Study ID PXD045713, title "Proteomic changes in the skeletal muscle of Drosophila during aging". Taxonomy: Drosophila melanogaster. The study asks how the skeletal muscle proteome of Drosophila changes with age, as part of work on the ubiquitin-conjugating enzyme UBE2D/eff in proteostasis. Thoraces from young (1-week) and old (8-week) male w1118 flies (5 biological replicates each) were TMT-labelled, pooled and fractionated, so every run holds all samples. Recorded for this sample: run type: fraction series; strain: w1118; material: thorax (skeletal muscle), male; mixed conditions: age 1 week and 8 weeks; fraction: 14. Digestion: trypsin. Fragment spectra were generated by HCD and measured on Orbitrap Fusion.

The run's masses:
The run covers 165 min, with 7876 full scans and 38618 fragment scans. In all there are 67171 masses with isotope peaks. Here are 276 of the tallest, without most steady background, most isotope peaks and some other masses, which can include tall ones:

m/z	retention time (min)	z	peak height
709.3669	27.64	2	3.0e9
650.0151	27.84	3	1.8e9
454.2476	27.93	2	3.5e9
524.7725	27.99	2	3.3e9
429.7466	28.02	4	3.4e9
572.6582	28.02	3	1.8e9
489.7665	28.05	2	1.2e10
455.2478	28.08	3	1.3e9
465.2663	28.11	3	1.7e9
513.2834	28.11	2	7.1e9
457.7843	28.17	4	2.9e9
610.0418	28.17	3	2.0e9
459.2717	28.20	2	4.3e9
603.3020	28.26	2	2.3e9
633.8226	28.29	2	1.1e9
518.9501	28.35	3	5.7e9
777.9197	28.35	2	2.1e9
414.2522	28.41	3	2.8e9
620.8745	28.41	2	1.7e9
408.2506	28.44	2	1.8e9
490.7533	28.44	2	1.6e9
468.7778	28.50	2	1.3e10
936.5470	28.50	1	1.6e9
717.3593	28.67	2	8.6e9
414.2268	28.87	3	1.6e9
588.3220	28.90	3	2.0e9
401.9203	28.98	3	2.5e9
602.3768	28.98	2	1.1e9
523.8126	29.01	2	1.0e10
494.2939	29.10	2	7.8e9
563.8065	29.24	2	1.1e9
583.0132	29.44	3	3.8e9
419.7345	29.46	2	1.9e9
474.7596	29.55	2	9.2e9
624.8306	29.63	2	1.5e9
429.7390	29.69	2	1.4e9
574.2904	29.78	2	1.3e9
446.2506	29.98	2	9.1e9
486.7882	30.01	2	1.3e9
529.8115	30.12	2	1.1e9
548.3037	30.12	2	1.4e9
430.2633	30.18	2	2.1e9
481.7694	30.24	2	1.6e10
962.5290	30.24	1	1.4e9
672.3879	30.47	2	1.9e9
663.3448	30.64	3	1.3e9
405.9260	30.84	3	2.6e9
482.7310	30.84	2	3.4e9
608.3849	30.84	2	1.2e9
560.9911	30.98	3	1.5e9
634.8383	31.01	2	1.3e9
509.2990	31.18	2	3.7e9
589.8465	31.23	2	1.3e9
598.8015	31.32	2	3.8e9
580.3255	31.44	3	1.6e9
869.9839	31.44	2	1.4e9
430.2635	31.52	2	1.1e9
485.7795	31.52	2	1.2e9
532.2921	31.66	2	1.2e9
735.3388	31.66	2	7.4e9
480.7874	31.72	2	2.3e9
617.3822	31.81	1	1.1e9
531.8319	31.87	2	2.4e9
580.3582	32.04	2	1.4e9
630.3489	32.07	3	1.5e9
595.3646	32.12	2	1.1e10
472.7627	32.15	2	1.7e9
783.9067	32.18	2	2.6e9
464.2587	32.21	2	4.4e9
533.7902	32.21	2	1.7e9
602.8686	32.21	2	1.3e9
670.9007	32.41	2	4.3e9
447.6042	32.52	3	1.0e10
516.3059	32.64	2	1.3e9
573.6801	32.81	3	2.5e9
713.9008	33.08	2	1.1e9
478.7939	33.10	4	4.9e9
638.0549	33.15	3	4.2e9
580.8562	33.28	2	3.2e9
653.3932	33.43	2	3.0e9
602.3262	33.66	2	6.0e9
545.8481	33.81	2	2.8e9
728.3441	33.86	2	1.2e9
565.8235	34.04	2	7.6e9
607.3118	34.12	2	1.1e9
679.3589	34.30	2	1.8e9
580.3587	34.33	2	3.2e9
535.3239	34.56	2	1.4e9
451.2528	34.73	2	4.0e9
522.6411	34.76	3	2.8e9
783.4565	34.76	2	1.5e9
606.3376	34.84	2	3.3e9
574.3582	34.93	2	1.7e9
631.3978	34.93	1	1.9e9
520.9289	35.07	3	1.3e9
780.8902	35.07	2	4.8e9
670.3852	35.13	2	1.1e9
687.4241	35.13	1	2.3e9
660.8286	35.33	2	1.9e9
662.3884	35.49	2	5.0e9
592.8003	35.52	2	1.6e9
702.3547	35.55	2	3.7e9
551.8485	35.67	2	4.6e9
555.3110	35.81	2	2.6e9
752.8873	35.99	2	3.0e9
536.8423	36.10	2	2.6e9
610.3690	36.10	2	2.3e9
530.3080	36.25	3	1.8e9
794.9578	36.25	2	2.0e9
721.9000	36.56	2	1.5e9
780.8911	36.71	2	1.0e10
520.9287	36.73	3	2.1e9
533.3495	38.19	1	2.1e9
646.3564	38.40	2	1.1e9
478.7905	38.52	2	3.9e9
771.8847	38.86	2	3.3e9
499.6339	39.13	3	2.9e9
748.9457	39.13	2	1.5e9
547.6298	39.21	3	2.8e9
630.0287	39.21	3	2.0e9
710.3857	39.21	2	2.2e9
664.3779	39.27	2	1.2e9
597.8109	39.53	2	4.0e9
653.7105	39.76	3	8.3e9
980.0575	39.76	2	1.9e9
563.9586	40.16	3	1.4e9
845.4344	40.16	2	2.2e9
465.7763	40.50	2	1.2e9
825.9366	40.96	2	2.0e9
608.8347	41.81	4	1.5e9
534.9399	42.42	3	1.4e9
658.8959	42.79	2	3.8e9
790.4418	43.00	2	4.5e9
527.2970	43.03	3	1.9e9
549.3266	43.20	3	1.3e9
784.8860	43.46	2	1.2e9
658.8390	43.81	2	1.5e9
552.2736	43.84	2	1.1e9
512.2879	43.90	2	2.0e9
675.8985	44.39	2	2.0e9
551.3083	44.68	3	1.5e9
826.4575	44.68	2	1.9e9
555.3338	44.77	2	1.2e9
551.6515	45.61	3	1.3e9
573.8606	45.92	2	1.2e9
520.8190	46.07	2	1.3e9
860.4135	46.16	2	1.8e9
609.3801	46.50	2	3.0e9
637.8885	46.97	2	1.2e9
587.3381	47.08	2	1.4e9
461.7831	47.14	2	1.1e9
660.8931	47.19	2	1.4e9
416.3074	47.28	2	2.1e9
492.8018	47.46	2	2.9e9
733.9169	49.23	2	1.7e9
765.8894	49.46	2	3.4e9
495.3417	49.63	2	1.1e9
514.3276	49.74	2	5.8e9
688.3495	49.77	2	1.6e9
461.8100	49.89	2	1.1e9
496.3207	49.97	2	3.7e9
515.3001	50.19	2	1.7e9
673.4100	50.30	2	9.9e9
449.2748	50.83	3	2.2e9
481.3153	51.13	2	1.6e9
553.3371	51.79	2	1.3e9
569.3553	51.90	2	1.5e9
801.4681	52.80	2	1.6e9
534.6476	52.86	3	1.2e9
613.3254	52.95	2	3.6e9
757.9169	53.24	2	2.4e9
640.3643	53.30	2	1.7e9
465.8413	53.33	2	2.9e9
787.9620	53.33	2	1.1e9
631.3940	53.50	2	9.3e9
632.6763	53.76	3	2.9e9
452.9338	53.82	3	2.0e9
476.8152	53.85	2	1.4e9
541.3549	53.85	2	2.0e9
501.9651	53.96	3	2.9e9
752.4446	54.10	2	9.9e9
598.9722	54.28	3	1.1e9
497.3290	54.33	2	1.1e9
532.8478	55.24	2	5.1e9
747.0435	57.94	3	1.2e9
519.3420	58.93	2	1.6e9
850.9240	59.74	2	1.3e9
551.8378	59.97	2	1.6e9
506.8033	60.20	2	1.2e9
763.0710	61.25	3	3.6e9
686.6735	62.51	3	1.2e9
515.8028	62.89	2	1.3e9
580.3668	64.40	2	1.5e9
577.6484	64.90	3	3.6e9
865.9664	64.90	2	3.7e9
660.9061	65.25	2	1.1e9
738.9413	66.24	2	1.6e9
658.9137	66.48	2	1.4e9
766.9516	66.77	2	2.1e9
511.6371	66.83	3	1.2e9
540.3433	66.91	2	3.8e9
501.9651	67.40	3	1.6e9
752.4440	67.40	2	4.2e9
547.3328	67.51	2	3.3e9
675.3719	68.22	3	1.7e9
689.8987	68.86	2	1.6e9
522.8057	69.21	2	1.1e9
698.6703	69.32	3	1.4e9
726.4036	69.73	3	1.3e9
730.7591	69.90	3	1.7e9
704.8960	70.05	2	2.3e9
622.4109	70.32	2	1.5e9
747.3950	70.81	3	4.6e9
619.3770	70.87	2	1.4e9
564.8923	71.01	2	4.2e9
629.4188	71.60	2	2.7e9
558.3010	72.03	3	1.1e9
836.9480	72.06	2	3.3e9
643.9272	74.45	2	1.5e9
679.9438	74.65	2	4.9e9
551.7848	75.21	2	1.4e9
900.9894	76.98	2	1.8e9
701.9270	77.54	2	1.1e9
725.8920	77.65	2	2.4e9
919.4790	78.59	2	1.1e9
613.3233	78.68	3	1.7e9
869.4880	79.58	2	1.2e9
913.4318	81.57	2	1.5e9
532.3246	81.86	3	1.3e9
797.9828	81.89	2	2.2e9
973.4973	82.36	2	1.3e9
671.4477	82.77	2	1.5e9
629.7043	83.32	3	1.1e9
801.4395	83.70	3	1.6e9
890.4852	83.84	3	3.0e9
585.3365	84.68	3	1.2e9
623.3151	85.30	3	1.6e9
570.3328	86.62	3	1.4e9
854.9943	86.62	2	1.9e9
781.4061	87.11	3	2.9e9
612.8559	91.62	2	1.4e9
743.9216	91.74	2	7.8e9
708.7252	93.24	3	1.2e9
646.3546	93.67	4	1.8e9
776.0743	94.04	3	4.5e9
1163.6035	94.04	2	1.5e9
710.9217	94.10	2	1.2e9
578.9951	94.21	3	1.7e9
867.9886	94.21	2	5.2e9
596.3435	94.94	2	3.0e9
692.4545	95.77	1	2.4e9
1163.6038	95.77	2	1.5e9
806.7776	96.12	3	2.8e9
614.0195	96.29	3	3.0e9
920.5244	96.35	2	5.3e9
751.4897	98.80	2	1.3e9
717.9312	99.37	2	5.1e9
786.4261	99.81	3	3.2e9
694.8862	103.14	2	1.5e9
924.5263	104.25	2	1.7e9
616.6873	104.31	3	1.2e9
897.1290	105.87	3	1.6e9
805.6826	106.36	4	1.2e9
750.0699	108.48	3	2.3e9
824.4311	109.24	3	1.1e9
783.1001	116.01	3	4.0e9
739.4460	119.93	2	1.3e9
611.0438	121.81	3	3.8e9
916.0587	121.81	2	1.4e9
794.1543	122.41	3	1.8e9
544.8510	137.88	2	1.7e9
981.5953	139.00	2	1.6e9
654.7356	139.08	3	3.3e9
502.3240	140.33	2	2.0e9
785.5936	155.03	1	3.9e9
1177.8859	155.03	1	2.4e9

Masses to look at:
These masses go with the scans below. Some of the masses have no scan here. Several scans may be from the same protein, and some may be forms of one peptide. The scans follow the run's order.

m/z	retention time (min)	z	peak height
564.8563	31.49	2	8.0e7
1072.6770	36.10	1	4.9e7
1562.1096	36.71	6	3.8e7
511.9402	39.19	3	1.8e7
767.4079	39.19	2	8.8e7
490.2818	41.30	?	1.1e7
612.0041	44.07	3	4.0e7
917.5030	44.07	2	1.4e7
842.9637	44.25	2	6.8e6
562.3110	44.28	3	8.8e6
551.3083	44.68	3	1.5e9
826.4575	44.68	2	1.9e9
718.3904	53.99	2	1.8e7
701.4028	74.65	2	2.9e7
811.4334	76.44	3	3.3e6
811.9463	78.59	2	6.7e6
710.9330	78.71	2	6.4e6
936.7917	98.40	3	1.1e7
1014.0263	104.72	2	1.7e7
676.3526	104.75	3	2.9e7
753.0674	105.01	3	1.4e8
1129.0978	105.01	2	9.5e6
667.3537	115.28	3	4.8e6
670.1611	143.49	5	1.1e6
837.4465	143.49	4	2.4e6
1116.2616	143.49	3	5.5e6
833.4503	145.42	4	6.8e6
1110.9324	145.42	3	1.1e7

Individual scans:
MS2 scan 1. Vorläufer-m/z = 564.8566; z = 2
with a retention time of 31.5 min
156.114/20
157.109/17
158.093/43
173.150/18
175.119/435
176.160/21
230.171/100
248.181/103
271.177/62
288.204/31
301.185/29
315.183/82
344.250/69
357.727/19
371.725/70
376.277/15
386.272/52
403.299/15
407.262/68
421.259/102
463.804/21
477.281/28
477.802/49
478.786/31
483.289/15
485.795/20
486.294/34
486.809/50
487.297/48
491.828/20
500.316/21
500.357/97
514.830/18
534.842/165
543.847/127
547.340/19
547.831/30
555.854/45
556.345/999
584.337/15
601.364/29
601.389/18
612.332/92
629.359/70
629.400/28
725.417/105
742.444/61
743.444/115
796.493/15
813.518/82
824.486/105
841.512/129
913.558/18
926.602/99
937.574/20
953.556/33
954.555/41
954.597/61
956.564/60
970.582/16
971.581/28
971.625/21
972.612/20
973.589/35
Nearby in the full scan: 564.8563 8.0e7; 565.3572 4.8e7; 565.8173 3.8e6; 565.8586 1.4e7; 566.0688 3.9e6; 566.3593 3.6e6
Plausible peptides:
- (tmt)-RNELVIR (75%)
- (tmt)-RNELVLR (20%)
From: Glucose-6-phosphate 1-dehydrogenase (G6pd, P12646)
Peaks accounted for, assuming the first:
157.109  y1-18
158.093  y1-17
175.119  y1
230.171  whole tag
271.177  y2-17
288.204  y2
371.725  b4^2
386.272  b1
421.259  b5^2
477.802  b6^2
483.289  b2-17
500.316  b2
500.357  y4
555.854  prec-18^2
556.345  prec-17^2
601.364  a3
612.332  b3-17
629.359  b3
629.400  y5
725.417  b4-17
742.444  b4
743.444  y6
813.518  a5
824.486  b5-17
841.512  b5
926.602  a6
937.574  b6-17
954.597  b6

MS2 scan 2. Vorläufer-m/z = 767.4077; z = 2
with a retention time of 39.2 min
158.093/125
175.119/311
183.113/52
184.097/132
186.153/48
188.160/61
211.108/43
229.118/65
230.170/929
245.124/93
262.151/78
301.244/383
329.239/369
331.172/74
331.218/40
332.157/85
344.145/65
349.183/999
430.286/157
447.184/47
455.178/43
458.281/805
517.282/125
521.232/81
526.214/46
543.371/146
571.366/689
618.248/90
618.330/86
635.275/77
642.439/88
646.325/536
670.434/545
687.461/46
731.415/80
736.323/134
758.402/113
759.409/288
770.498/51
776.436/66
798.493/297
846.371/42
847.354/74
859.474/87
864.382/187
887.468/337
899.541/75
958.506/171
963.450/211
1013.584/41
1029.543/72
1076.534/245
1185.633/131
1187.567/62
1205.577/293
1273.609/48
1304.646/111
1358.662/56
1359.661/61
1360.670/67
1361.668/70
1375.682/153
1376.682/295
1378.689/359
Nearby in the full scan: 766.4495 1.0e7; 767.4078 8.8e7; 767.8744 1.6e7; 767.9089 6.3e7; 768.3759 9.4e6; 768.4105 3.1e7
Plausible peptides:
- (tmt)-VELVQTNGDSSR (99%)
From: cGMP-dependent protein kinase, isozyme 2 forms cD4/T1/T3A/T3B (for, Q03043)
Peaks accounted for:
158.093  y1-17
175.119  y1
230.170  whole tag
245.124  y2-17
262.151  y2
301.244  a1
329.239  b1
331.172  y3-18
332.157  y3-17
349.183  y3
430.286  a2
447.184  y4-17
458.281  b2
521.232  y5
543.371  a3
571.366  b3
618.248  y6-17
635.275  y6
642.439  a4
670.434  b4
736.323  y7
758.402  prec-18^2
770.498  a5
798.493  b5
846.371  y8-18
847.354  y8-17
864.382  y8
899.541  b6
963.450  y9
1013.584  b7
1076.534  y10
1185.633  b9
1187.567  y11-18
1205.577  y11

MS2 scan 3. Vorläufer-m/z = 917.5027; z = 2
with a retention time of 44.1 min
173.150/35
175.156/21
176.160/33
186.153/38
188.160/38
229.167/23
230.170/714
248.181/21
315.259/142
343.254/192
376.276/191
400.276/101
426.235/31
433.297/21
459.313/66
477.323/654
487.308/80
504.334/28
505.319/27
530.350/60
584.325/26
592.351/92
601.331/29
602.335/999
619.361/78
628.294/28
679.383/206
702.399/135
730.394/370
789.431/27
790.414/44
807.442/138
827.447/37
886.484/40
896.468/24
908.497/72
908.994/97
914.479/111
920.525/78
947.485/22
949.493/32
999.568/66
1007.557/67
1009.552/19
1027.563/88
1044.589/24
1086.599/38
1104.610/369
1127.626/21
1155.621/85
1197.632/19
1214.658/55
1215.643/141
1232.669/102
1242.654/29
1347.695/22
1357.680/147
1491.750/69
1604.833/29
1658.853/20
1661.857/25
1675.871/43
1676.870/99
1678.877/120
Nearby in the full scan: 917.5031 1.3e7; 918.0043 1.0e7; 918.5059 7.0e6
Plausible peptides:
- (tmt)-LGSDQPSLQSDTK(tmt) (99%)
From: FI23935p1 (CG9257-RA, T1W1L4)
Peaks accounted for:
230.170  whole tag
315.259  a1
343.254  b1
376.276  y1
400.276  b2
426.235  QPSL internal
459.313  a3
477.323  y2
487.308  b3
584.325  b4-18
592.351  y3
602.335  b4
628.294  PSLQSD internal
679.383  y4
702.399  a5
730.394  b5
789.431  y5-18
790.414  y5-17
807.442  y5
827.447  b6
886.484  a7
896.468  b7-18
908.497  prec-18^2
908.994  prec-17^2
914.479  b7
920.525  y6
999.568  a8
1007.557  y7
1009.552  b8-18
1027.563  b8
1086.599  y8-18
1104.610  y8
1127.626  a9
1155.621  b9
1214.658  y9-18
1215.643  y9-17
1232.669  y9
1242.654  b10
1347.695  y10
1357.680  b11
1491.750  y12

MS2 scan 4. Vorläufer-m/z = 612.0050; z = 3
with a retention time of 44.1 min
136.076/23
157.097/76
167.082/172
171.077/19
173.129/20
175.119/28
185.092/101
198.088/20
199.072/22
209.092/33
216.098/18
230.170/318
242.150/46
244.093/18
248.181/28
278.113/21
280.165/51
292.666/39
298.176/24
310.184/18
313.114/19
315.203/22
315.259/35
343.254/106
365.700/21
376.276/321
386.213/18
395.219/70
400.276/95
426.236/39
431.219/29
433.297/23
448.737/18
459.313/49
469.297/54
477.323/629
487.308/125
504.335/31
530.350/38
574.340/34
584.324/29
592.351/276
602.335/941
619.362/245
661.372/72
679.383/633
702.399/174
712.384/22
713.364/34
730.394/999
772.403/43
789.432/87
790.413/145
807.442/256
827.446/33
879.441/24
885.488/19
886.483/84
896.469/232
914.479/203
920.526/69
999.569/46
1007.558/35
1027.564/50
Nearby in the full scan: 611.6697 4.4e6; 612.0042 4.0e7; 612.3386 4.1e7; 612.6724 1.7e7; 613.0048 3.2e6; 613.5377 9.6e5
Same neutral mass as scan 3, at another charge and at about the same time. Shared peaks include scan 3's b8, y1, y2, y3, y4, y5, y6 and y7.
Plausible peptides:
- (tmt)-LGSDQPSLQSDTK(tmt) (99%)
From: FI23935p1 (CG9257-RA, T1W1L4)
Peaks accounted for:
157.097  PS-28 internal
167.082  PS-18 internal
185.092  PS internal
198.088  QS-18 internal
216.098  QS internal
230.170  whole tag
242.150  LQ internal
244.093  DQ internal
280.165  PSL-18 internal
298.176  PSL internal
315.259  a1
343.254  b1
376.276  y1
395.219  y5-18^2
400.276  b2
426.236  QPSL internal
459.313  a3
469.297  b3-18
477.323  y2
487.308  b3
574.340  y3-18
584.324  b4-18
592.351  y3
602.335  b4
661.372  y4-18
679.383  y4
702.399  a5
712.384  b5-18
713.364  b5-17
730.394  b5
789.432  y5-18
790.413  y5-17
807.442  y5
827.446  b6
886.483  a7
896.469  b7-18
914.479  b7
920.526  y6
999.569  a8
1007.558  y7
1027.564  b8

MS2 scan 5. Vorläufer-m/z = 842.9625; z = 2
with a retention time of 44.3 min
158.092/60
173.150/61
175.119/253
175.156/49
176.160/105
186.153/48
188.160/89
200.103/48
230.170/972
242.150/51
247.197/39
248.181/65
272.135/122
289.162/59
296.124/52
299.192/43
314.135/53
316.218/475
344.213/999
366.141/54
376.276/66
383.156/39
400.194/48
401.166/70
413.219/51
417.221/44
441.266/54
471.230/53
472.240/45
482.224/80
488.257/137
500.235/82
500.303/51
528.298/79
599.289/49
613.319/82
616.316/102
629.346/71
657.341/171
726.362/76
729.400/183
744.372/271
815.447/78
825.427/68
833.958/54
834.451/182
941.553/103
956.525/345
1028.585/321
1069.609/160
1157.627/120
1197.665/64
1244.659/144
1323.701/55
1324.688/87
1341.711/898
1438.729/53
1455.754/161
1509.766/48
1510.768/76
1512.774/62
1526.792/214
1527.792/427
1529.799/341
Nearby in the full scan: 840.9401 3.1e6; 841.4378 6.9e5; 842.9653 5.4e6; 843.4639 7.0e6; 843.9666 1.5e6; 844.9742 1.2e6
Plausible peptides:
- (tmt)-NPSESVILQAQNR (99%)
From: Multiple inositol polyphosphate phosphatase 1 (Mipp2, O96420)
Peaks accounted for:
158.092  y1-17
175.119  y1
200.103  QA internal
230.170  whole tag
242.150  LQ internal
272.135  y2-17
289.162  y2
296.124  PSE-18 internal
314.135  PSE internal
316.218  a1
344.213  b1
400.194  y3-17
401.166  PSES internal
417.221  y3
441.266  b2
471.230  y4-17
488.257  y4
500.235  PSESV internal
500.303  a3
528.298  b3
599.289  y5-17
613.319  PSESVI internal
616.316  y5
629.346  a4
657.341  b4
726.362  b5-18
729.400  y6
744.372  b5
825.427  b6-18
833.958  prec-18^2
834.451  prec-17^2
941.553  y8
956.525  b7
1028.585  y9
1069.609  b8
1157.627  y10
1197.665  b9
1244.659  y11
1323.701  y12-18
1324.688  y12-17
1341.711  y12

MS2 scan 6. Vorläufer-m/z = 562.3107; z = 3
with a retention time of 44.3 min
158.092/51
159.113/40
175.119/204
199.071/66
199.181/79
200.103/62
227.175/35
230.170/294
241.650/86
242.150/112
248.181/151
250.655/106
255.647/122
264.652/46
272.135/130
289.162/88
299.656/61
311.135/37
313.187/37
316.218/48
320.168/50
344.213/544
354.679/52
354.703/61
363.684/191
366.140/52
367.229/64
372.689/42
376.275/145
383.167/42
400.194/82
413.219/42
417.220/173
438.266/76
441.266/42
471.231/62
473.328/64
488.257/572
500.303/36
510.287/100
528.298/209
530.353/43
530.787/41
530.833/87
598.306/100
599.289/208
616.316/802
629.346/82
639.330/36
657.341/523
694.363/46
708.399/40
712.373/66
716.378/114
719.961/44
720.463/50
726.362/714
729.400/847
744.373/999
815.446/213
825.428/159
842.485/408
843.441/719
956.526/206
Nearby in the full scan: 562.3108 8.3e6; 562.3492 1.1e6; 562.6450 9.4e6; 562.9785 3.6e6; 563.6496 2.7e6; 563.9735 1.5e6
Same neutral mass as scan 5, in a different charge state and at about the same time. Shared peaks include that scan's b5, b7, y1, y2, y3, y4, y5 and y6.
Plausible peptides:
- (tmt)-NPSESVILQAQNR (99%)
From: Multiple inositol polyphosphate phosphatase 1 (Mipp2, O96420)
Peaks accounted for:
158.092  y1-17
175.119  y1
199.181  IL-28 internal
200.103  QA internal
227.175  IL internal
230.170  whole tag
242.150  LQ internal
272.135  y2-17
289.162  y2
313.187  LQA internal
316.218  a1
344.213  b1
400.194  y3-17
417.220  y3
441.266  b2
471.231  y4-17
488.257  y4
500.303  a3
510.287  b3-18
528.298  b3
599.289  y5-17
616.316  y5
629.346  a4
639.330  b4-18
657.341  b4
712.373  y6-17
716.378  a5
726.362  b5-18
729.400  y6
744.373  b5
815.446  a6
825.428  b6-18
842.485  y7
843.441  b6
956.526  b7

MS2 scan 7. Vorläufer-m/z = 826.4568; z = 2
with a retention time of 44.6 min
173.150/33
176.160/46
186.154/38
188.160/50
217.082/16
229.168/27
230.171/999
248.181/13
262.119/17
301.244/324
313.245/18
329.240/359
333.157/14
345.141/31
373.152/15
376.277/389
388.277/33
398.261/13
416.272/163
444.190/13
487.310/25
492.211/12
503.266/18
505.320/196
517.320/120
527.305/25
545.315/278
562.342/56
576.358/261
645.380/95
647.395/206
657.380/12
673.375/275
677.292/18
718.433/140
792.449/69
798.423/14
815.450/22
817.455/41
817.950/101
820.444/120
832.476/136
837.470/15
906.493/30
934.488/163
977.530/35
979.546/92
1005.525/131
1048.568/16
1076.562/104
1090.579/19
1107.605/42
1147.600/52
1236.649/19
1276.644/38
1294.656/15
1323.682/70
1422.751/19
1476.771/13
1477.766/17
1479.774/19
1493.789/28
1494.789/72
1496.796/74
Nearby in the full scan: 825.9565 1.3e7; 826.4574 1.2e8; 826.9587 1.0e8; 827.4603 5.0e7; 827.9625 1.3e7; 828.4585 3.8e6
Plausible peptides:
- (tmt)-VSEQFNAAAEK(tmt) (99%)
From: Acyl-CoA-binding protein homolog (Acbp2, P42281)
Peaks accounted for:
217.082  SE internal
230.171  whole tag
262.119  FN internal
301.244  a1
329.240  b1
333.157  FNA internal
345.141  SEQ internal
376.277  y1
388.277  a2
398.261  b2-18
416.272  b2
487.310  y2-18
492.211  SEQF internal
505.320  y2
517.320  a3
527.305  b3-18
545.315  b3
576.358  y3
645.380  a4
647.395  y4
673.375  b4
718.433  y5
792.449  a5
815.450  y6-17
817.455  prec-18^2
817.950  prec-17^2
820.444  b5
832.476  y6
906.493  a6
934.488  b6
977.530  a7
979.546  y7
1005.525  b7
1048.568  a8
1076.562  b8
1090.579  y8-17
1107.605  y8
1147.600  b9
1236.649  y9
1276.644  b10
1323.682  y10

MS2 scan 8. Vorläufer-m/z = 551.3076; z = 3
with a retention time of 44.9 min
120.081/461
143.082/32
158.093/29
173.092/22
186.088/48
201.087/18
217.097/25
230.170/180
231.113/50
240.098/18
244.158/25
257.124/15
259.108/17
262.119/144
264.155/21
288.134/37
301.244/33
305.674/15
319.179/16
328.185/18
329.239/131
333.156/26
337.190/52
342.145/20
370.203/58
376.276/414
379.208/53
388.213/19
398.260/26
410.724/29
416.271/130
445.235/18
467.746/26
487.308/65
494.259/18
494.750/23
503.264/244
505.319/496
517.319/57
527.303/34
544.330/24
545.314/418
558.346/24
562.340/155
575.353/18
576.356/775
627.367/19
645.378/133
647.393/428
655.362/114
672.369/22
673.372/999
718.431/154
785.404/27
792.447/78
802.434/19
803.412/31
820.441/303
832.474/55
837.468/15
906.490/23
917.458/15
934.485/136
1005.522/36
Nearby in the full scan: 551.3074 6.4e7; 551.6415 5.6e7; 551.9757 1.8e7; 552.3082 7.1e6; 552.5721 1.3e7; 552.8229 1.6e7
Same neutral mass as scan 7, in a different charge state and at about the same time. Shared peaks include that scan's b6, b7, y1, y2, y3, y4, y5 and y6.
Plausible peptides:
- (tmt)-VSEQFNAAAEK(tmt) (99%)
From: Acyl-CoA-binding protein homolog (Acbp2, P42281)
Peaks accounted for:
120.081  immonium F
143.082  AA internal
158.093  NA-28 internal
173.092  AE-28 internal
186.088  NA internal
201.087  AE internal
230.170  whole tag
244.158  y2-18^2
257.124  NAA internal
262.119  FN internal
301.244  a1
329.239  b1
333.156  FNA internal
376.276  y1
398.260  b2-18
416.271  b2
487.308  y2-18
505.319  y2
517.319  a3
527.303  b3-18
545.314  b3
558.346  y3-18
576.356  y3
645.378  a4
647.393  y4
655.362  b4-18
673.372  b4
718.431  y5
792.447  a5
802.434  b5-18
803.412  b5-17
820.441  b5
832.474  y6
906.490  a6
917.458  b6-17
934.485  b6
1005.522  b7

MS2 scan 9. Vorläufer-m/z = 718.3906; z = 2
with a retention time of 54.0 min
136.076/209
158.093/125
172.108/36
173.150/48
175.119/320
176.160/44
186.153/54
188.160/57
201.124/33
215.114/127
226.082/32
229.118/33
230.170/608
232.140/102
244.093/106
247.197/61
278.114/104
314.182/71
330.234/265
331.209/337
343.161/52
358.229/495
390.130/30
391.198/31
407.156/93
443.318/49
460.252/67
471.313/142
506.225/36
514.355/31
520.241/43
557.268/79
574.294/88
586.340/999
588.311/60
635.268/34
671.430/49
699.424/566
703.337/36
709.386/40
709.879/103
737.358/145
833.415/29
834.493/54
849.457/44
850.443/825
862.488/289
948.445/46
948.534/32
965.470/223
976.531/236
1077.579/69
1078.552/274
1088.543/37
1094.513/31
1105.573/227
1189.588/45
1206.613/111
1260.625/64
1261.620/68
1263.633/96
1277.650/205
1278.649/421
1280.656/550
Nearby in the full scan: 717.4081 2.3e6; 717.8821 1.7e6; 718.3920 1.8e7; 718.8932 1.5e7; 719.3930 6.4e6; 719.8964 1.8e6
Plausible peptides:
- (tmt)-QLDIYNEVGR (99%)
From: FI23935p1 (CG9257-RA, T1W1L4)
Peaks accounted for:
136.076  immonium Y
158.093  y1-17
175.119  y1
201.124  LD-28 internal
215.114  y2-17
226.082  NE-18 internal
229.118  LD internal
230.170  whole tag
232.140  y2
244.093  NE internal
278.114  YN internal
314.182  y3-17
330.234  a1
331.209  y3
343.161  NEV internal
358.229  b1
391.198  IYN internal
407.156  YNE internal
443.318  a2
460.252  y4
471.313  b2
506.225  DIYN internal
520.241  IYNE internal
557.268  y5-17
574.294  y5
586.340  b3
671.430  a4
699.424  b4
709.386  prec-18^2
709.879  prec-17^2
737.358  y6
833.415  y7-17
834.493  a5
850.443  y7
862.488  b5
948.445  y8-17
948.534  a6
965.470  y8
976.531  b6
1077.579  a7
1078.552  y9
1088.543  b7-17
1105.573  b7

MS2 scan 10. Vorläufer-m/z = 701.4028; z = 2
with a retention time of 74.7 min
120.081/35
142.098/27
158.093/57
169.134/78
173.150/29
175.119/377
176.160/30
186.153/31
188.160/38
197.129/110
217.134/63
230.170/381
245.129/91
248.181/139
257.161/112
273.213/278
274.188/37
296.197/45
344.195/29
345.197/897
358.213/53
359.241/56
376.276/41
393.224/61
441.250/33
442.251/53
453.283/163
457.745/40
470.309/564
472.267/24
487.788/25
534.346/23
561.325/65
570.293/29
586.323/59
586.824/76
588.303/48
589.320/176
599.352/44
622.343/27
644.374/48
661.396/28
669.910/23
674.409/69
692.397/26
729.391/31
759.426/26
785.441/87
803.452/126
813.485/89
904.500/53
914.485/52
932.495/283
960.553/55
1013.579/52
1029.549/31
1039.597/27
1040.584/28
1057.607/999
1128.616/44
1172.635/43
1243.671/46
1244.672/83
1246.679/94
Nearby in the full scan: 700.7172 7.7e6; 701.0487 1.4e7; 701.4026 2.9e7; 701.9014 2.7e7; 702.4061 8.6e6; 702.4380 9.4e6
Plausible peptides:
- (tmt)-DPFLTEPVVR (99%)
From: Widerborst, isoform H (wdb, A0A6F7R657)
Peaks accounted for:
120.081  immonium F
158.093  y1-17
169.134  PV-28 internal
175.119  y1
197.129  PV internal
217.134  PF-28 internal
230.170  whole tag
245.129  PF internal
257.161  y2-17
274.188  y2
296.197  PVV internal
345.197  b1
358.213  PFL internal
442.251  b2
453.283  y4-17
470.309  y4
472.267  y8-17^2
561.325  a3
588.303  PFLTE internal
589.320  b3
599.352  y5
692.397  prec-18^2
785.441  b5-18
803.452  b5
813.485  y7
904.500  a6
914.485  b6-18
932.495  b6
960.553  y8
1029.549  b7
1039.597  y9-18
1040.584  y9-17
1057.607  y9
1128.616  b8

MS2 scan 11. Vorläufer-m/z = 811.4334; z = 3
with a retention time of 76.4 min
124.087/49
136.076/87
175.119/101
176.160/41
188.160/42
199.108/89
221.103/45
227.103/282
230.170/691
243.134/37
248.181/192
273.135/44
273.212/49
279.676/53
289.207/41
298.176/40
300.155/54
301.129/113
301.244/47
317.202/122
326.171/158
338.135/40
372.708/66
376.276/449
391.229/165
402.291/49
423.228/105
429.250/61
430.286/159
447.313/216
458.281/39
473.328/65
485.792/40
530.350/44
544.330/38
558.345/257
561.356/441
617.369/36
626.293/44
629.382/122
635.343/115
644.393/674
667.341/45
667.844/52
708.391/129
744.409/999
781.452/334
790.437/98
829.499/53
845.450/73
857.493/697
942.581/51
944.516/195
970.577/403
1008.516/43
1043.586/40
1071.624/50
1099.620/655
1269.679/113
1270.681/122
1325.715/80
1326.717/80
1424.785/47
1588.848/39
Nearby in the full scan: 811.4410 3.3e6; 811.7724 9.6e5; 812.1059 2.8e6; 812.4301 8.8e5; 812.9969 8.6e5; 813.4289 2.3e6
Plausible peptides:
- (tmt)-SLQADLLEPEVYHM(ox)NAK(tmt) (99%)
From: SD01848p (CPT2, Q8MQY1)
Peaks accounted for:
136.076  immonium Y
199.108  EP-28 internal
227.103  EP internal
230.170  whole tag
243.134  LE internal
273.135  YH-28 internal
289.207  a1
300.155  ADL internal
301.129  YH internal
317.202  b1
326.171  PEV internal
376.276  y1
391.229  y5-64^2
402.291  a2
423.228  y5^2
430.286  b2
447.313  y2
530.350  a3
544.330  y3-17
558.345  b3
561.356  y3
626.293  PEVYH internal
629.382  b4
635.343  y9-64^2
644.393  y4-64
667.341  y9^2
667.844  y9^2 isotope
708.391  y4
744.409  b5
781.452  y5-64
829.499  a6
845.450  y5
857.493  b6
942.581  a7
944.516  y6-64
970.577  b7
1008.516  y6
1043.586  y7-64
1071.624  a8
1099.620  b8
1269.679  y9-64
1270.681  y9-64 isotope
1325.715  b10
1326.717  b10 isotope
1424.785  b11

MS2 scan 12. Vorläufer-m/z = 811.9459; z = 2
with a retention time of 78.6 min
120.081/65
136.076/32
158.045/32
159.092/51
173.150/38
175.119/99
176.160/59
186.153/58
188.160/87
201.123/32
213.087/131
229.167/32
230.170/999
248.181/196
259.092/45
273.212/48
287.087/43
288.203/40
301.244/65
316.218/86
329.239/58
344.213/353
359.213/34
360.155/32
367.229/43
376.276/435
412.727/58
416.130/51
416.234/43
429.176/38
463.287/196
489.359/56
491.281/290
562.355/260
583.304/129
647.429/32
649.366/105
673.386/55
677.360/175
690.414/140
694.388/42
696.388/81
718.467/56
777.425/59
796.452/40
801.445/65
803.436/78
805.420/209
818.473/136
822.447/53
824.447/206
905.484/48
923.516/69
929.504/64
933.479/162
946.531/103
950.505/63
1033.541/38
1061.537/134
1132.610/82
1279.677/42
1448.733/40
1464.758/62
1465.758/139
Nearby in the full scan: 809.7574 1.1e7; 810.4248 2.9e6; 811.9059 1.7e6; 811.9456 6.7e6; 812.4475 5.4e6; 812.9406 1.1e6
Plausible peptides:
- (tmt)-NFWQQQWK(tmt) (99%)
From: Conserved oligomeric Golgi complex subunit 7 (Cog7, Q9VAD6)
Peaks accounted for:
120.081  immonium F
159.092  immonium W
230.170  whole tag
316.218  a1
344.213  b1
376.276  y1
463.287  a2
491.281  b2
562.355  y2
649.366  a3
673.386  y3-17
677.360  b3
690.414  y3
777.425  a4
801.445  y4-17
803.436  prec-17^2
805.420  b4
818.473  y4
905.484  a5
929.504  y5-17
933.479  b5
946.531  y5
1033.541  a6
1061.537  b6
1132.610  y6
1279.677  y7

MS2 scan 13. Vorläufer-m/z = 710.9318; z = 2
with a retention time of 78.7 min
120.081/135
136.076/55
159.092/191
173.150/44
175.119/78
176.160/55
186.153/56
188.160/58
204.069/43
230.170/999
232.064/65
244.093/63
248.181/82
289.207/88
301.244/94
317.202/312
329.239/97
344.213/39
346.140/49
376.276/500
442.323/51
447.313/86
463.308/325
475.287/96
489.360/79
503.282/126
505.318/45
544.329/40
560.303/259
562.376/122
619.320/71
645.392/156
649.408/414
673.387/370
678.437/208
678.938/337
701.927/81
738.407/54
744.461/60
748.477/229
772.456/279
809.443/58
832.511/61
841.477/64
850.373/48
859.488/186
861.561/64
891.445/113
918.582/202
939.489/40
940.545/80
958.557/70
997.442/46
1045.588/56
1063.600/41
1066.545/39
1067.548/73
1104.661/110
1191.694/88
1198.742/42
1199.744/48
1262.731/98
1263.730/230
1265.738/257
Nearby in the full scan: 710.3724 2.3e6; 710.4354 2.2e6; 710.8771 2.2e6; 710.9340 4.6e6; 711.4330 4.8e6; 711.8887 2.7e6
Plausible peptides:
- (tmt)-SWGLVSVSK(tmt) (99%)
From: Acyltransferase (Dmel\CG1941, Q7JYK2)
Peaks accounted for:
159.092  immonium W
230.170  whole tag
289.207  a1
317.202  b1
376.276  y1
463.308  y2
475.287  a2
503.282  b2
560.303  b3
562.376  y3
645.392  a4
649.408  y4
673.387  b4
701.927  prec-18^2
744.461  a5
748.477  y5
772.456  b5
841.477  b6-18
859.488  b6
861.561  y6
918.582  y7
940.545  b7-18
958.557  b7
1045.588  b8
1104.661  y8

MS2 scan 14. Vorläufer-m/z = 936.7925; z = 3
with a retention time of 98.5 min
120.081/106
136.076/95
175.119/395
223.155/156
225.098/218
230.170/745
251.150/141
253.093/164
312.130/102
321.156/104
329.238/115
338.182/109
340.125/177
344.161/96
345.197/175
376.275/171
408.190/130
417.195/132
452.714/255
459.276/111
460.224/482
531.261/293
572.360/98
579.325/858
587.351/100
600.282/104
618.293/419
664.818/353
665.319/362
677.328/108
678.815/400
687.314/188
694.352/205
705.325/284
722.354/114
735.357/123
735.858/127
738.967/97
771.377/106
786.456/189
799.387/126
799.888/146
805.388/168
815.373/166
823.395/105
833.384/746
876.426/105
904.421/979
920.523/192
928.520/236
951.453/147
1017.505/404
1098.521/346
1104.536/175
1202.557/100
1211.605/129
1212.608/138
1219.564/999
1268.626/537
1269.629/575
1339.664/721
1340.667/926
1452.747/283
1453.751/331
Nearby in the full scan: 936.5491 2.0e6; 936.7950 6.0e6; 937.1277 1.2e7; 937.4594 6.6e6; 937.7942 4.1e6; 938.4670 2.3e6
Plausible peptides:
- (tmt)-DDASSQALSDHLAGLFQEDQLYR (99%)
From: Glucose-6-phosphate 1-dehydrogenase (G6pd, P12646)
Peaks accounted for:
120.081  immonium F
136.076  immonium Y
175.119  y1
223.155  HL-28 internal
225.098  DH-28 internal
230.170  whole tag
251.150  HL internal
253.093  DH internal
321.156  y2-17
338.182  y2
340.125  SDH internal
345.197  b1
460.224  b2
531.261  b3
579.325  y4
600.282  b4-18
618.293  b4
677.328  y5-17
678.815  b11^2
687.314  b5-18
694.352  y5
705.325  b5
735.357  b12^2
735.858  b12^2 isotope
799.387  b14^2
799.888  b14^2 isotope
805.388  y6-18
815.373  b6-18
823.395  y6
833.384  b6
876.426  a7
904.421  b7
951.453  y7
1017.505  b8
1098.521  y8
1104.536  b9
1211.605  y9
1212.608  y9 isotope
1219.564  b10
1268.626  y10
1269.629  y10 isotope
1339.664  y11
1340.667  y11 isotope
1452.747  y12
1453.751  y12 isotope

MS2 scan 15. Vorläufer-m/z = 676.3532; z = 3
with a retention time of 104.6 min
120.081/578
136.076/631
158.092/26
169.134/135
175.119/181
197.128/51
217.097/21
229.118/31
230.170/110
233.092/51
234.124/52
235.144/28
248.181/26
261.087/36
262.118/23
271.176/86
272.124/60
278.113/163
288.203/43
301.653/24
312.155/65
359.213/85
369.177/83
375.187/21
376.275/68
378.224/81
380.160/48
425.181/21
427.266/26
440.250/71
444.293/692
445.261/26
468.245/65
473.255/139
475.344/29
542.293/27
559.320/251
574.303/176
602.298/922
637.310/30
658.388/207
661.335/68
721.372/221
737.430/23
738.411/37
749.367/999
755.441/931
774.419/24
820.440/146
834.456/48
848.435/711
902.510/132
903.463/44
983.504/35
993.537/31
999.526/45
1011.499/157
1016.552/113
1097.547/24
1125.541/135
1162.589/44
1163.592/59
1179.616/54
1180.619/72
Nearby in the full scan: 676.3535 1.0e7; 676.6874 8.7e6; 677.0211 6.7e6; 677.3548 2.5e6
Plausible peptides:
- (tmt)-ENEFVYNFPVDGVIR (99%)
From: GM14286p (Pdp, Q9W3Q1)
Peaks accounted for:
120.081  immonium F
136.076  immonium Y
158.092  y1-17
169.134  PV-28 internal
175.119  y1
197.128  PV internal
230.170  whole tag
234.124  NF-28 internal
262.118  NF internal
271.176  y2-17
272.124  VDG internal
278.113  YN internal
288.203  y2
312.155  PVD internal
359.213  b1
369.177  PVDG internal
378.224  y7^2
425.181  YNF internal
427.266  y4-17
444.293  y4
445.261  a2
468.245  PVDGV internal
473.255  b2
542.293  y5-17
559.320  y5
574.303  a3
602.298  b3
658.388  y6
721.372  a4
737.430  y7-18
738.411  y7-17
749.367  b4
755.441  y7
820.440  a5
848.435  b5
902.510  y8
983.504  a6
999.526  y9-17
1011.499  b6
1016.552  y9
1097.547  a7
1125.541  b7
1162.589  y10-17
1163.592  y10-17 isotope
1179.616  y10
1180.619  y10 isotope

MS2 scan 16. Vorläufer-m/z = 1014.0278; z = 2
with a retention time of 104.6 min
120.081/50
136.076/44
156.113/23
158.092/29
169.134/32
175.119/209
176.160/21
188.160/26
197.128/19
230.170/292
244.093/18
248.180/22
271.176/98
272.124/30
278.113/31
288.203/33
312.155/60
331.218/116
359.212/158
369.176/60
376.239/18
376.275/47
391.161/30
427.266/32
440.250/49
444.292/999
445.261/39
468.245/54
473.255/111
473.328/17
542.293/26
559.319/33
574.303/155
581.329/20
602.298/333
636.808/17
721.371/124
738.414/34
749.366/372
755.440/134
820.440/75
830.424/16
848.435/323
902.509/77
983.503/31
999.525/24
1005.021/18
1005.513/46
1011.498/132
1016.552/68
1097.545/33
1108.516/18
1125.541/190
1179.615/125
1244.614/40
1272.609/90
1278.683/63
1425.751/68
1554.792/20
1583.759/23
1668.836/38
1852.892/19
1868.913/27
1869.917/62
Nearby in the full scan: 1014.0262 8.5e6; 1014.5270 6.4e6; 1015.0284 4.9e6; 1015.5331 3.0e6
The same neutral mass as scan 15, at another charge and at about the same time. Recurring here: that scan's y1, y2, y4, y5, y7, y8, y9 and y10.
Plausible peptides:
- (tmt)-ENEFVYNFPVDGVIR (99%)
From: GM14286p (Pdp, Q9W3Q1)
Peaks accounted for:
120.081  immonium F
136.076  immonium Y
158.092  y1-17
169.134  PV-28 internal
175.119  y1
197.128  PV internal
230.170  whole tag
244.093  NE internal
271.176  y2-17
272.124  VDG internal
278.113  YN internal
288.203  y2
312.155  PVD internal
331.218  a1
359.212  b1
369.176  PVDG internal
391.161  NEF internal
427.266  y4-17
444.292  y4
445.261  a2
468.245  PVDGV internal
473.255  b2
542.293  y5-17
559.319  y5
574.303  a3
581.329  PVDGVI internal
602.298  b3
721.371  a4
738.414  y7-17
749.366  b4
755.440  y7
820.440  a5
830.424  b5-18
848.435  b5
902.509  y8
983.503  a6
999.525  y9-17
1005.021  prec-18^2
1005.513  prec-17^2
1011.498  b6
1016.552  y9
1097.545  a7
1108.516  b7-17
1125.541  b7
1179.615  y10
1244.614  a8
1272.609  b8
1278.683  y11
1425.751  y12
1554.792  y13
1583.759  b11
1668.836  y14

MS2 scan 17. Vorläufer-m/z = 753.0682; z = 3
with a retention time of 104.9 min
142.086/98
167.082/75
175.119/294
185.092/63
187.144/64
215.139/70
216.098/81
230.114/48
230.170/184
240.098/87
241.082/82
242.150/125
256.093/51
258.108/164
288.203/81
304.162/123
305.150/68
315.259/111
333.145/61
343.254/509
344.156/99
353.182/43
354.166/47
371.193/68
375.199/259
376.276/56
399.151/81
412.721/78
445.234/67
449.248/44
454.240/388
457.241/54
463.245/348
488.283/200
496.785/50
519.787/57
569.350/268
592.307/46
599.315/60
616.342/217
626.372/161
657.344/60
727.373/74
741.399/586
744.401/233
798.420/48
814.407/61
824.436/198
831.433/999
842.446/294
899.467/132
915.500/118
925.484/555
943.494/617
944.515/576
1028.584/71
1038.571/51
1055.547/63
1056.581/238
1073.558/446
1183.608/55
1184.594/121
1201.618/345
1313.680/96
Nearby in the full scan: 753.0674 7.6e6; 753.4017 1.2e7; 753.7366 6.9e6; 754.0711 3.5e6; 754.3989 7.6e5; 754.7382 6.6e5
Plausible peptides:
- (tmt)-LPEGDTTLQEISQQLAER (99%)
From: GM14286p (Pdp, Q9W3Q1)
Peaks accounted for:
175.119  y1
187.144  TL-28 internal
215.139  TL internal
216.098  SQ internal
230.114  QE-28 internal
230.170  whole tag
240.098  QE-18 internal
242.150  LQ internal
258.108  QE internal
304.162  y2
315.259  a1
343.254  b1
344.156  SQQ internal
353.182  LQE-18 internal
371.193  LQE internal
375.199  y3
399.151  PEGD internal
457.241  ISQQ internal
488.283  y4
569.350  b3
592.307  y10-18^2
599.315  y5-17
616.342  y5
626.372  b4
727.373  y6-17
741.399  b5
744.401  y6
814.407  y7-17
824.436  b6-18
831.433  y7
842.446  b6
915.500  a7
925.484  b7-18
943.494  b7
944.515  y8
1028.584  a8
1038.571  b8-18
1055.547  y9-18
1056.581  b8
1073.558  y9
1183.608  y10-18
1184.594  y10-17
1201.618  y10
1313.680  b10

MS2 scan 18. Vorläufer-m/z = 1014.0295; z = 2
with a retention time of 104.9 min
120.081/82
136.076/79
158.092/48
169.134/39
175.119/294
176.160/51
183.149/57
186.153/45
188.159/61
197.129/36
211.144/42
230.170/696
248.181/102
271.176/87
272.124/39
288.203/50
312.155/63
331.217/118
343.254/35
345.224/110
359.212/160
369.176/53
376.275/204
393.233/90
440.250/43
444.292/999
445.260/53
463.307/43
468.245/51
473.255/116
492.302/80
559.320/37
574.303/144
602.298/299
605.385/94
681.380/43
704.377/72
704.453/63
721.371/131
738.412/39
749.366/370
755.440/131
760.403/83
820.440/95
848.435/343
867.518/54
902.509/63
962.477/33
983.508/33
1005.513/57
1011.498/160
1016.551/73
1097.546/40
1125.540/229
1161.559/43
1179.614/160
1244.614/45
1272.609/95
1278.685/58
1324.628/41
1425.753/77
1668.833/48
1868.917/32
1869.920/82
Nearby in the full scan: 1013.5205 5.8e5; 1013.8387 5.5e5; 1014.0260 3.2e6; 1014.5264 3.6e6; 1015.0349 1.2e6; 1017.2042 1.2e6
Same precursor as scan 16 and at about the same time. Shared peaks include scan 16's y5, y7, y8, y9, y10, y11, y12 and y14.
Plausible peptides:
- (tmt)-ENEFVYNFPVDGVIR (99%)
From: GM14286p (Pdp, Q9W3Q1)
Peaks accounted for:
120.081  immonium F
136.076  immonium Y
158.092  y1-17
169.134  PV-28 internal
175.119  y1
197.129  PV internal
230.170  whole tag
271.176  y2-17
272.124  VDG internal
288.203  y2
312.155  PVD internal
331.217  a1
359.212  b1
369.176  PVDG internal
444.292  y4
445.260  a2
468.245  PVDGV internal
473.255  b2
559.320  y5
574.303  a3
602.298  b3
704.377  y12-18^2
721.371  a4
738.412  y7-17
749.366  b4
755.440  y7
820.440  a5
848.435  b5
902.509  y8
983.508  a6
1005.513  prec-17^2
1011.498  b6
1016.551  y9
1097.546  a7
1125.540  b7
1179.614  y10
1244.614  a8
1272.609  b8
1278.685  y11
1425.753  y12
1668.833  y14

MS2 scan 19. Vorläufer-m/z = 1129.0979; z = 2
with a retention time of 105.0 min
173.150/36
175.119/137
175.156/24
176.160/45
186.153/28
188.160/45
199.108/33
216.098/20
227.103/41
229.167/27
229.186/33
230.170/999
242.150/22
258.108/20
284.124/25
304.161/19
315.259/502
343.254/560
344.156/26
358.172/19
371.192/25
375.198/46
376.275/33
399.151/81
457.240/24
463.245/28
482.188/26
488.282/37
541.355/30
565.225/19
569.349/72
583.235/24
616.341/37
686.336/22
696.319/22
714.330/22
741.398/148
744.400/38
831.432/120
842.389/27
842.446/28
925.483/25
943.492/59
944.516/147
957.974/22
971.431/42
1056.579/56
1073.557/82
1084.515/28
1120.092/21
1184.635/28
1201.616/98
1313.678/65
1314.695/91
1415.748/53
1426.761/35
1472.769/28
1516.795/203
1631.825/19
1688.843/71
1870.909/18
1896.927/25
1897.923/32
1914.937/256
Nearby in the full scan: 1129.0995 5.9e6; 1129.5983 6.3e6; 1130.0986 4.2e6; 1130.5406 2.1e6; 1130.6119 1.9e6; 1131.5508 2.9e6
Same neutral mass as scan 17, in a different charge state and at about the same time. Recurring here: scan 17's y3, y4, y5, y6, y7, y8, y9 and y10.
Plausible peptides:
- (tmt)-LPEGDTTLQEISQQLAER (99%)
From: GM14286p (Pdp, Q9W3Q1)
Peaks accounted for:
175.119  y1
199.108  PE-28 internal
216.098  SQ internal
227.103  PE internal
230.170  whole tag
242.150  LQ internal
258.108  QE internal
284.124  PEG internal
304.161  y2
315.259  a1
343.254  b1
344.156  SQQ internal
358.172  y3-17
371.192  LQE internal
375.198  y3
399.151  PEGD internal
457.240  ISQQ internal
488.282  y4
541.355  a3
569.349  b3
616.341  y5
741.398  b5
744.400  y6
831.432  y7
842.446  b6
925.483  b7-18
943.492  b7
944.516  y8
957.974  y17^2
1056.579  b8
1073.557  y9
1120.092  prec-18^2
1184.635  b9
1201.616  y10
1313.678  b10
1314.695  y11
1415.748  y12
1426.761  b11
1516.795  y13
1631.825  y14
1688.843  y15
1896.927  y17-18
1897.923  y17-17
1914.937  y17

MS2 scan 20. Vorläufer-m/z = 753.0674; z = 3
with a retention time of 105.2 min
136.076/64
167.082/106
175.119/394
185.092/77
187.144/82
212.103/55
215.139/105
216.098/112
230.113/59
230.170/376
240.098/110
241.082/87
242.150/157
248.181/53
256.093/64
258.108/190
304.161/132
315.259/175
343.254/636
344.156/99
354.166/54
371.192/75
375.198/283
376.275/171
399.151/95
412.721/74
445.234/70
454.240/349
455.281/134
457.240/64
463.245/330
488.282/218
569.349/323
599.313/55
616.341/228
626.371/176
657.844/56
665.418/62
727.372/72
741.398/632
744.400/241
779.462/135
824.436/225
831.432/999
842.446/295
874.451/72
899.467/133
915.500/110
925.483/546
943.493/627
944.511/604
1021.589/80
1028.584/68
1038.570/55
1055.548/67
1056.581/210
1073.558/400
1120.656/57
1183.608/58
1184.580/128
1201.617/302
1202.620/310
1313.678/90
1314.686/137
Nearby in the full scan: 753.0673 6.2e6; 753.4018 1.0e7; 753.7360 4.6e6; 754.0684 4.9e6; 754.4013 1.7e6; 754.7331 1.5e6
The same neutral mass as scan 19, in a different charge state and at about the same time. The peaks in common include that scan's y3, y4, y5, y6, y7, y8, y9 and y10.
Plausible peptides:
- (tmt)-LPEGDTTLQEISQQLAER (99%)
From: GM14286p (Pdp, Q9W3Q1)
Peaks accounted for:
175.119  y1
187.144  TL-28 internal
215.139  TL internal
216.098  SQ internal
230.113  QE-28 internal
230.170  whole tag
240.098  QE-18 internal
242.150  LQ internal
258.108  QE internal
304.161  y2
315.259  a1
343.254  b1
344.156  SQQ internal
371.192  LQE internal
375.198  y3
399.151  PEGD internal
457.240  ISQQ internal
488.282  y4
569.349  b3
599.313  y5-17
616.341  y5
626.371  b4
727.372  y6-17
741.398  b5
744.400  y6
824.436  b6-18
831.432  y7
842.446  b6
915.500  a7
925.483  b7-18
943.493  b7
944.511  y8
1028.584  a8
1038.570  b8-18
1055.548  y9-18
1056.581  b8
1073.558  y9
1183.608  y10-18
1184.580  y10-17
1201.617  y10
1202.620  y10 isotope
1313.678  b10
1314.686  b10 isotope

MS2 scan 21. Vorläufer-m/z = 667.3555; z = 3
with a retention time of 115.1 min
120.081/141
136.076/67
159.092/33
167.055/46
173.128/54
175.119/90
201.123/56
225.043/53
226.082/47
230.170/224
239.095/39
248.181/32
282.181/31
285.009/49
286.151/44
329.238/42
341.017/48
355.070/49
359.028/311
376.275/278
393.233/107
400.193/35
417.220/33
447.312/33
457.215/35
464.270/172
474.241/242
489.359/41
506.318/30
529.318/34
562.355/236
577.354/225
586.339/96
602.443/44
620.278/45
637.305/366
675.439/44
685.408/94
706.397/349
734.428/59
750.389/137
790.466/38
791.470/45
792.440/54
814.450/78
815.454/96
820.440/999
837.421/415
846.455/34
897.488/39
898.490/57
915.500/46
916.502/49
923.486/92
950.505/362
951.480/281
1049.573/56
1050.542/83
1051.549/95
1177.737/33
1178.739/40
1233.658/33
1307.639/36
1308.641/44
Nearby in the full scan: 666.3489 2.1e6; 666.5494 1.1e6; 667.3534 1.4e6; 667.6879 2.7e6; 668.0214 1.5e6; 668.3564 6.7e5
Plausible peptides:
- (tmt)-YALENMVISLYGNQR (99%)
From: Uncharacterized protein, isoform H (Dmel\CG31689, M9PBX3)
Peaks accounted for:
136.076  immonium Y
173.128  IS-28 internal
175.119  y1
201.123  IS internal
230.170  whole tag
286.151  y2-17
393.233  b1
400.193  y3-17
417.220  y3
457.215  y4-17
464.270  b2
474.241  y4
577.354  b3
620.278  y5-17
637.305  y5
706.397  b4
750.389  y6
792.440  a5
820.440  b5
837.421  y7
923.486  a6
950.505  y8
951.480  b6
1049.573  y9
1050.542  b7
1051.549  b7 isotope

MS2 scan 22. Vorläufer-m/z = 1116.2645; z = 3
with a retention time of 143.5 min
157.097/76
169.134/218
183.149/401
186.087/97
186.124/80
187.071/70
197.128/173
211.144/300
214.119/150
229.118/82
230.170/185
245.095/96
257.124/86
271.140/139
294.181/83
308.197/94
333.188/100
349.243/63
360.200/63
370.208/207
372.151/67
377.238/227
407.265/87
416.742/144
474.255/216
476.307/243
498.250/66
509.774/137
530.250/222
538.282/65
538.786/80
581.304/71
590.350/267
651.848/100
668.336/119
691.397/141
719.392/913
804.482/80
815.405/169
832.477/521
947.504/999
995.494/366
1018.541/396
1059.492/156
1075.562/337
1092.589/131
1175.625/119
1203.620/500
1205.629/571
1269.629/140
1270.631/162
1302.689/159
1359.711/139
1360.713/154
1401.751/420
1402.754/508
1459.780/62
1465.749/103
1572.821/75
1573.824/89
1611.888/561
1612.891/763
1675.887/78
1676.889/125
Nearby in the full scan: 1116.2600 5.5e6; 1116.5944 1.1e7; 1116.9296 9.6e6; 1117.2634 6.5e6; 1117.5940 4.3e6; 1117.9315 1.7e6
Plausible peptides:
- (tmt)-FVNEIDAGQVGVNVPIPVPLPM(ox)FSFTGTR (99%)
From: Probable methylmalonate-semialdehyde/malonate-semialdehyde dehydrogenase [acylating], mitochondrial (CG17896, Q7KW39)
Peaks accounted for:
157.097  VG internal
169.134  VP-28 internal
183.149  PI-28 internal
186.087  GQ internal
186.124  VN-28 internal
187.071  DA internal
197.128  VP internal
211.144  PI internal
214.119  VN internal
229.118  ID internal
230.170  whole tag
245.095  PM(ox) internal
257.124  AGQ internal
271.140  GVN internal
294.181  PVP internal
308.197  PIP internal
333.188  y3
349.243  a1
370.208  VGVN internal
372.151  DAGQ internal
377.238  b1
407.265  VPIP internal
476.307  b2
498.250  y9-64^2
530.250  y9^2
581.304  y5
590.350  b3
668.336  y6
691.397  a4
719.392  b4
804.482  a5
815.405  y7
832.477  b5
947.504  b6
995.494  y9-64
1018.541  b7
1059.492  y9
1075.562  b8
1175.625  a9
1203.620  b9
1205.629  y11-64
1269.629  y11
1270.631  y11 isotope
1302.689  b10
1359.711  b11
1360.713  b11 isotope
1401.751  y13-64
1402.754  y13-64 isotope
1465.749  y13
1572.821  b13
1573.824  b13 isotope
1611.888  y15-64
1612.891  y15-64 isotope
1675.887  y15
1676.889  y15 isotope

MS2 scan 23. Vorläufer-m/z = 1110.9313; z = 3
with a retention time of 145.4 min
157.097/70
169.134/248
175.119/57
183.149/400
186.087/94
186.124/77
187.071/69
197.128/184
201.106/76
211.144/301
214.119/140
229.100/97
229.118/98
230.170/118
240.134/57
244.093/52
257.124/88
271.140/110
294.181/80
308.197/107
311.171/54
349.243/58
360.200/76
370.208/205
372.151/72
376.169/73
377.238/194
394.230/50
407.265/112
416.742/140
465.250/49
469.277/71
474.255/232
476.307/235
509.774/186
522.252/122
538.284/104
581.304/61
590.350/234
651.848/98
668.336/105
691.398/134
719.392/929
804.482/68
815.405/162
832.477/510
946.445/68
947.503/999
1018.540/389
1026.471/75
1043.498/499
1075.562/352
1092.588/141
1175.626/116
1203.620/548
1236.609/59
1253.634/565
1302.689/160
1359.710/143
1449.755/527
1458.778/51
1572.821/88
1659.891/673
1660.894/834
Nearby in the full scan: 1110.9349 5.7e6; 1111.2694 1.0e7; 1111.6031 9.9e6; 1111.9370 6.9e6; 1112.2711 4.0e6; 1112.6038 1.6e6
Relative to scan 22, the neutral mass is about 16.00 Da lighter. Recurring here: that scan's b8, b9, b10, b11, b13, y5, y6 and y7. Shifted by that mass, divided by the ion's charge: that scan's y9 to 1043.498, y9^2 to 522.252, y11 to 1253.634, y13 to 1449.755, y15 to 1659.891.
Plausible peptides:
- (tmt)-FVNEIDAGQVGVNVPIPVPLPMFSFTGTR (99%)
From: Probable methylmalonate-semialdehyde/malonate-semialdehyde dehydrogenase [acylating], mitochondrial (CG17896, Q7KW39)
Peaks accounted for:
157.097  VG internal
169.134  VP-28 internal
175.119  y1
183.149  PI-28 internal
186.087  GQ internal
186.124  VN-28 internal
187.071  DA internal
197.128  VP internal
201.106  PM-28 internal
211.144  PI internal
214.119  VN internal
229.100  PM internal
229.118  ID internal
230.170  whole tag
244.093  NE internal
257.124  AGQ internal
271.140  GVN internal
294.181  PVP internal
308.197  PIP internal
311.171  NVP internal
349.243  a1
370.208  VGVN internal
372.151  DAGQ internal
376.169  PMF internal
377.238  b1
407.265  VPIP internal
476.307  b2
522.252  y9^2
581.304  y5
590.350  b3
668.336  y6
691.398  a4
719.392  b4
804.482  a5
815.405  y7
832.477  b5
946.445  y8
947.503  b6
1018.540  b7
1026.471  y9-17
1043.498  y9
1075.562  b8
1175.626  a9
1203.620  b9
1236.609  y11-17
1253.634  y11
1302.689  b10
1359.710  b11
1449.755  y13
1458.778  b12
1572.821  b13
1659.891  y15
1660.894  y15 isotope

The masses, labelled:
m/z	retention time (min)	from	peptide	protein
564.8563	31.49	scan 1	(tmt)-RNELVIR (I or L uncertain)	G6pd
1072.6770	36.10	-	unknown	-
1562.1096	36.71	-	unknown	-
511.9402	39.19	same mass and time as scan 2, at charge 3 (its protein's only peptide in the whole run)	(tmt)-VELVQTNGDSSR	for (rests on one peptide)
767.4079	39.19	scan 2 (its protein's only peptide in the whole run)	(tmt)-VELVQTNGDSSR	for (rests on one peptide)
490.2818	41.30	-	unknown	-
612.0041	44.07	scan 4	(tmt)-LGSDQPSLQSDTK(tmt)	FI23935p1 (T1W1L4)
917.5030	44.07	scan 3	(tmt)-LGSDQPSLQSDTK(tmt)	FI23935p1 (T1W1L4)
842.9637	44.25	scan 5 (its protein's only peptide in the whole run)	(tmt)-NPSESVILQAQNR	Mipp2 (rests on one peptide)
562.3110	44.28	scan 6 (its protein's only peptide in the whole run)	(tmt)-NPSESVILQAQNR	Mipp2 (rests on one peptide)
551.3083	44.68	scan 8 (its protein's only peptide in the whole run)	(tmt)-VSEQFNAAAEK(tmt)	Acbp2 (rests on one peptide)
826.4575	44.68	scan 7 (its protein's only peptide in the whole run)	(tmt)-VSEQFNAAAEK(tmt)	Acbp2 (rests on one peptide)
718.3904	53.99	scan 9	(tmt)-QLDIYNEVGR	FI23935p1 (T1W1L4)
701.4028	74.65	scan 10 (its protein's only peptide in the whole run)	(tmt)-DPFLTEPVVR	wdb (rests on one peptide)
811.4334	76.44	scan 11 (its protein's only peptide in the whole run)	(tmt)-SLQADLLEPEVYHM(ox)NAK(tmt)	CPT2 (rests on one peptide)
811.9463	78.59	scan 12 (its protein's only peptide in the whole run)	(tmt)-NFWQQQWK(tmt)	Cog7 (rests on one peptide)
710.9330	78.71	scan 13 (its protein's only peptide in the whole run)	(tmt)-SWGLVSVSK(tmt)	Acyltransferase (Q7JYK2) (rests on one peptide)
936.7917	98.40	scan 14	(tmt)-DDASSQALSDHLAGLFQEDQLYR	G6pd
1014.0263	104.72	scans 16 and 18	(tmt)-ENEFVYNFPVDGVIR	Pdp
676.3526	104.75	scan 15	(tmt)-ENEFVYNFPVDGVIR	Pdp
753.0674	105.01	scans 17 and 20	(tmt)-LPEGDTTLQEISQQLAER	Pdp
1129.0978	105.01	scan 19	(tmt)-LPEGDTTLQEISQQLAER	Pdp
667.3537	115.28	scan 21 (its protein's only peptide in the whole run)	(tmt)-YALENMVISLYGNQR	Uncharacterized protein, isoform H (M9PBX3) (rests on one peptide)
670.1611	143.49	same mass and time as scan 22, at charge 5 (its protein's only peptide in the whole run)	(tmt)-FVNEIDAGQVGVNVPIPVPLPM(ox)FSFTGTR	CG17896 (rests on one peptide)
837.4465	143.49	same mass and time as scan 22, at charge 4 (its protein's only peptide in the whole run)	(tmt)-FVNEIDAGQVGVNVPIPVPLPM(ox)FSFTGTR	CG17896 (rests on one peptide)
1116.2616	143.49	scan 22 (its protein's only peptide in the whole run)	(tmt)-FVNEIDAGQVGVNVPIPVPLPM(ox)FSFTGTR	CG17896 (rests on one peptide)
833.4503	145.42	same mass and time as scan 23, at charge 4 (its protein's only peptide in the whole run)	(tmt)-FVNEIDAGQVGVNVPIPVPLPMFSFTGTR	CG17896 (rests on one peptide)
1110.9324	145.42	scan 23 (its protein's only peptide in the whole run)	(tmt)-FVNEIDAGQVGVNVPIPVPLPMFSFTGTR	CG17896 (rests on one peptide)

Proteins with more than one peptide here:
- Scans 1 and 14: 2 peptides of Glucose-6-phosphate 1-dehydrogenase (G6pd, P12646). These scans cover residues 180-202 and 392-398 of its 524 residues.
- Scans 3, 4 and 9: 2 peptides of FI23935p1 (CG9257-RA, T1W1L4). These scans cover residues 212-221 and 342-354 of its 394 residues.
- Scans 15, 16, 17, 18, 19 and 20: 2 peptides of GM14286p (Pdp, Q9W3Q1). These scans cover residues 45-59 and 377-394 of its 475 residues.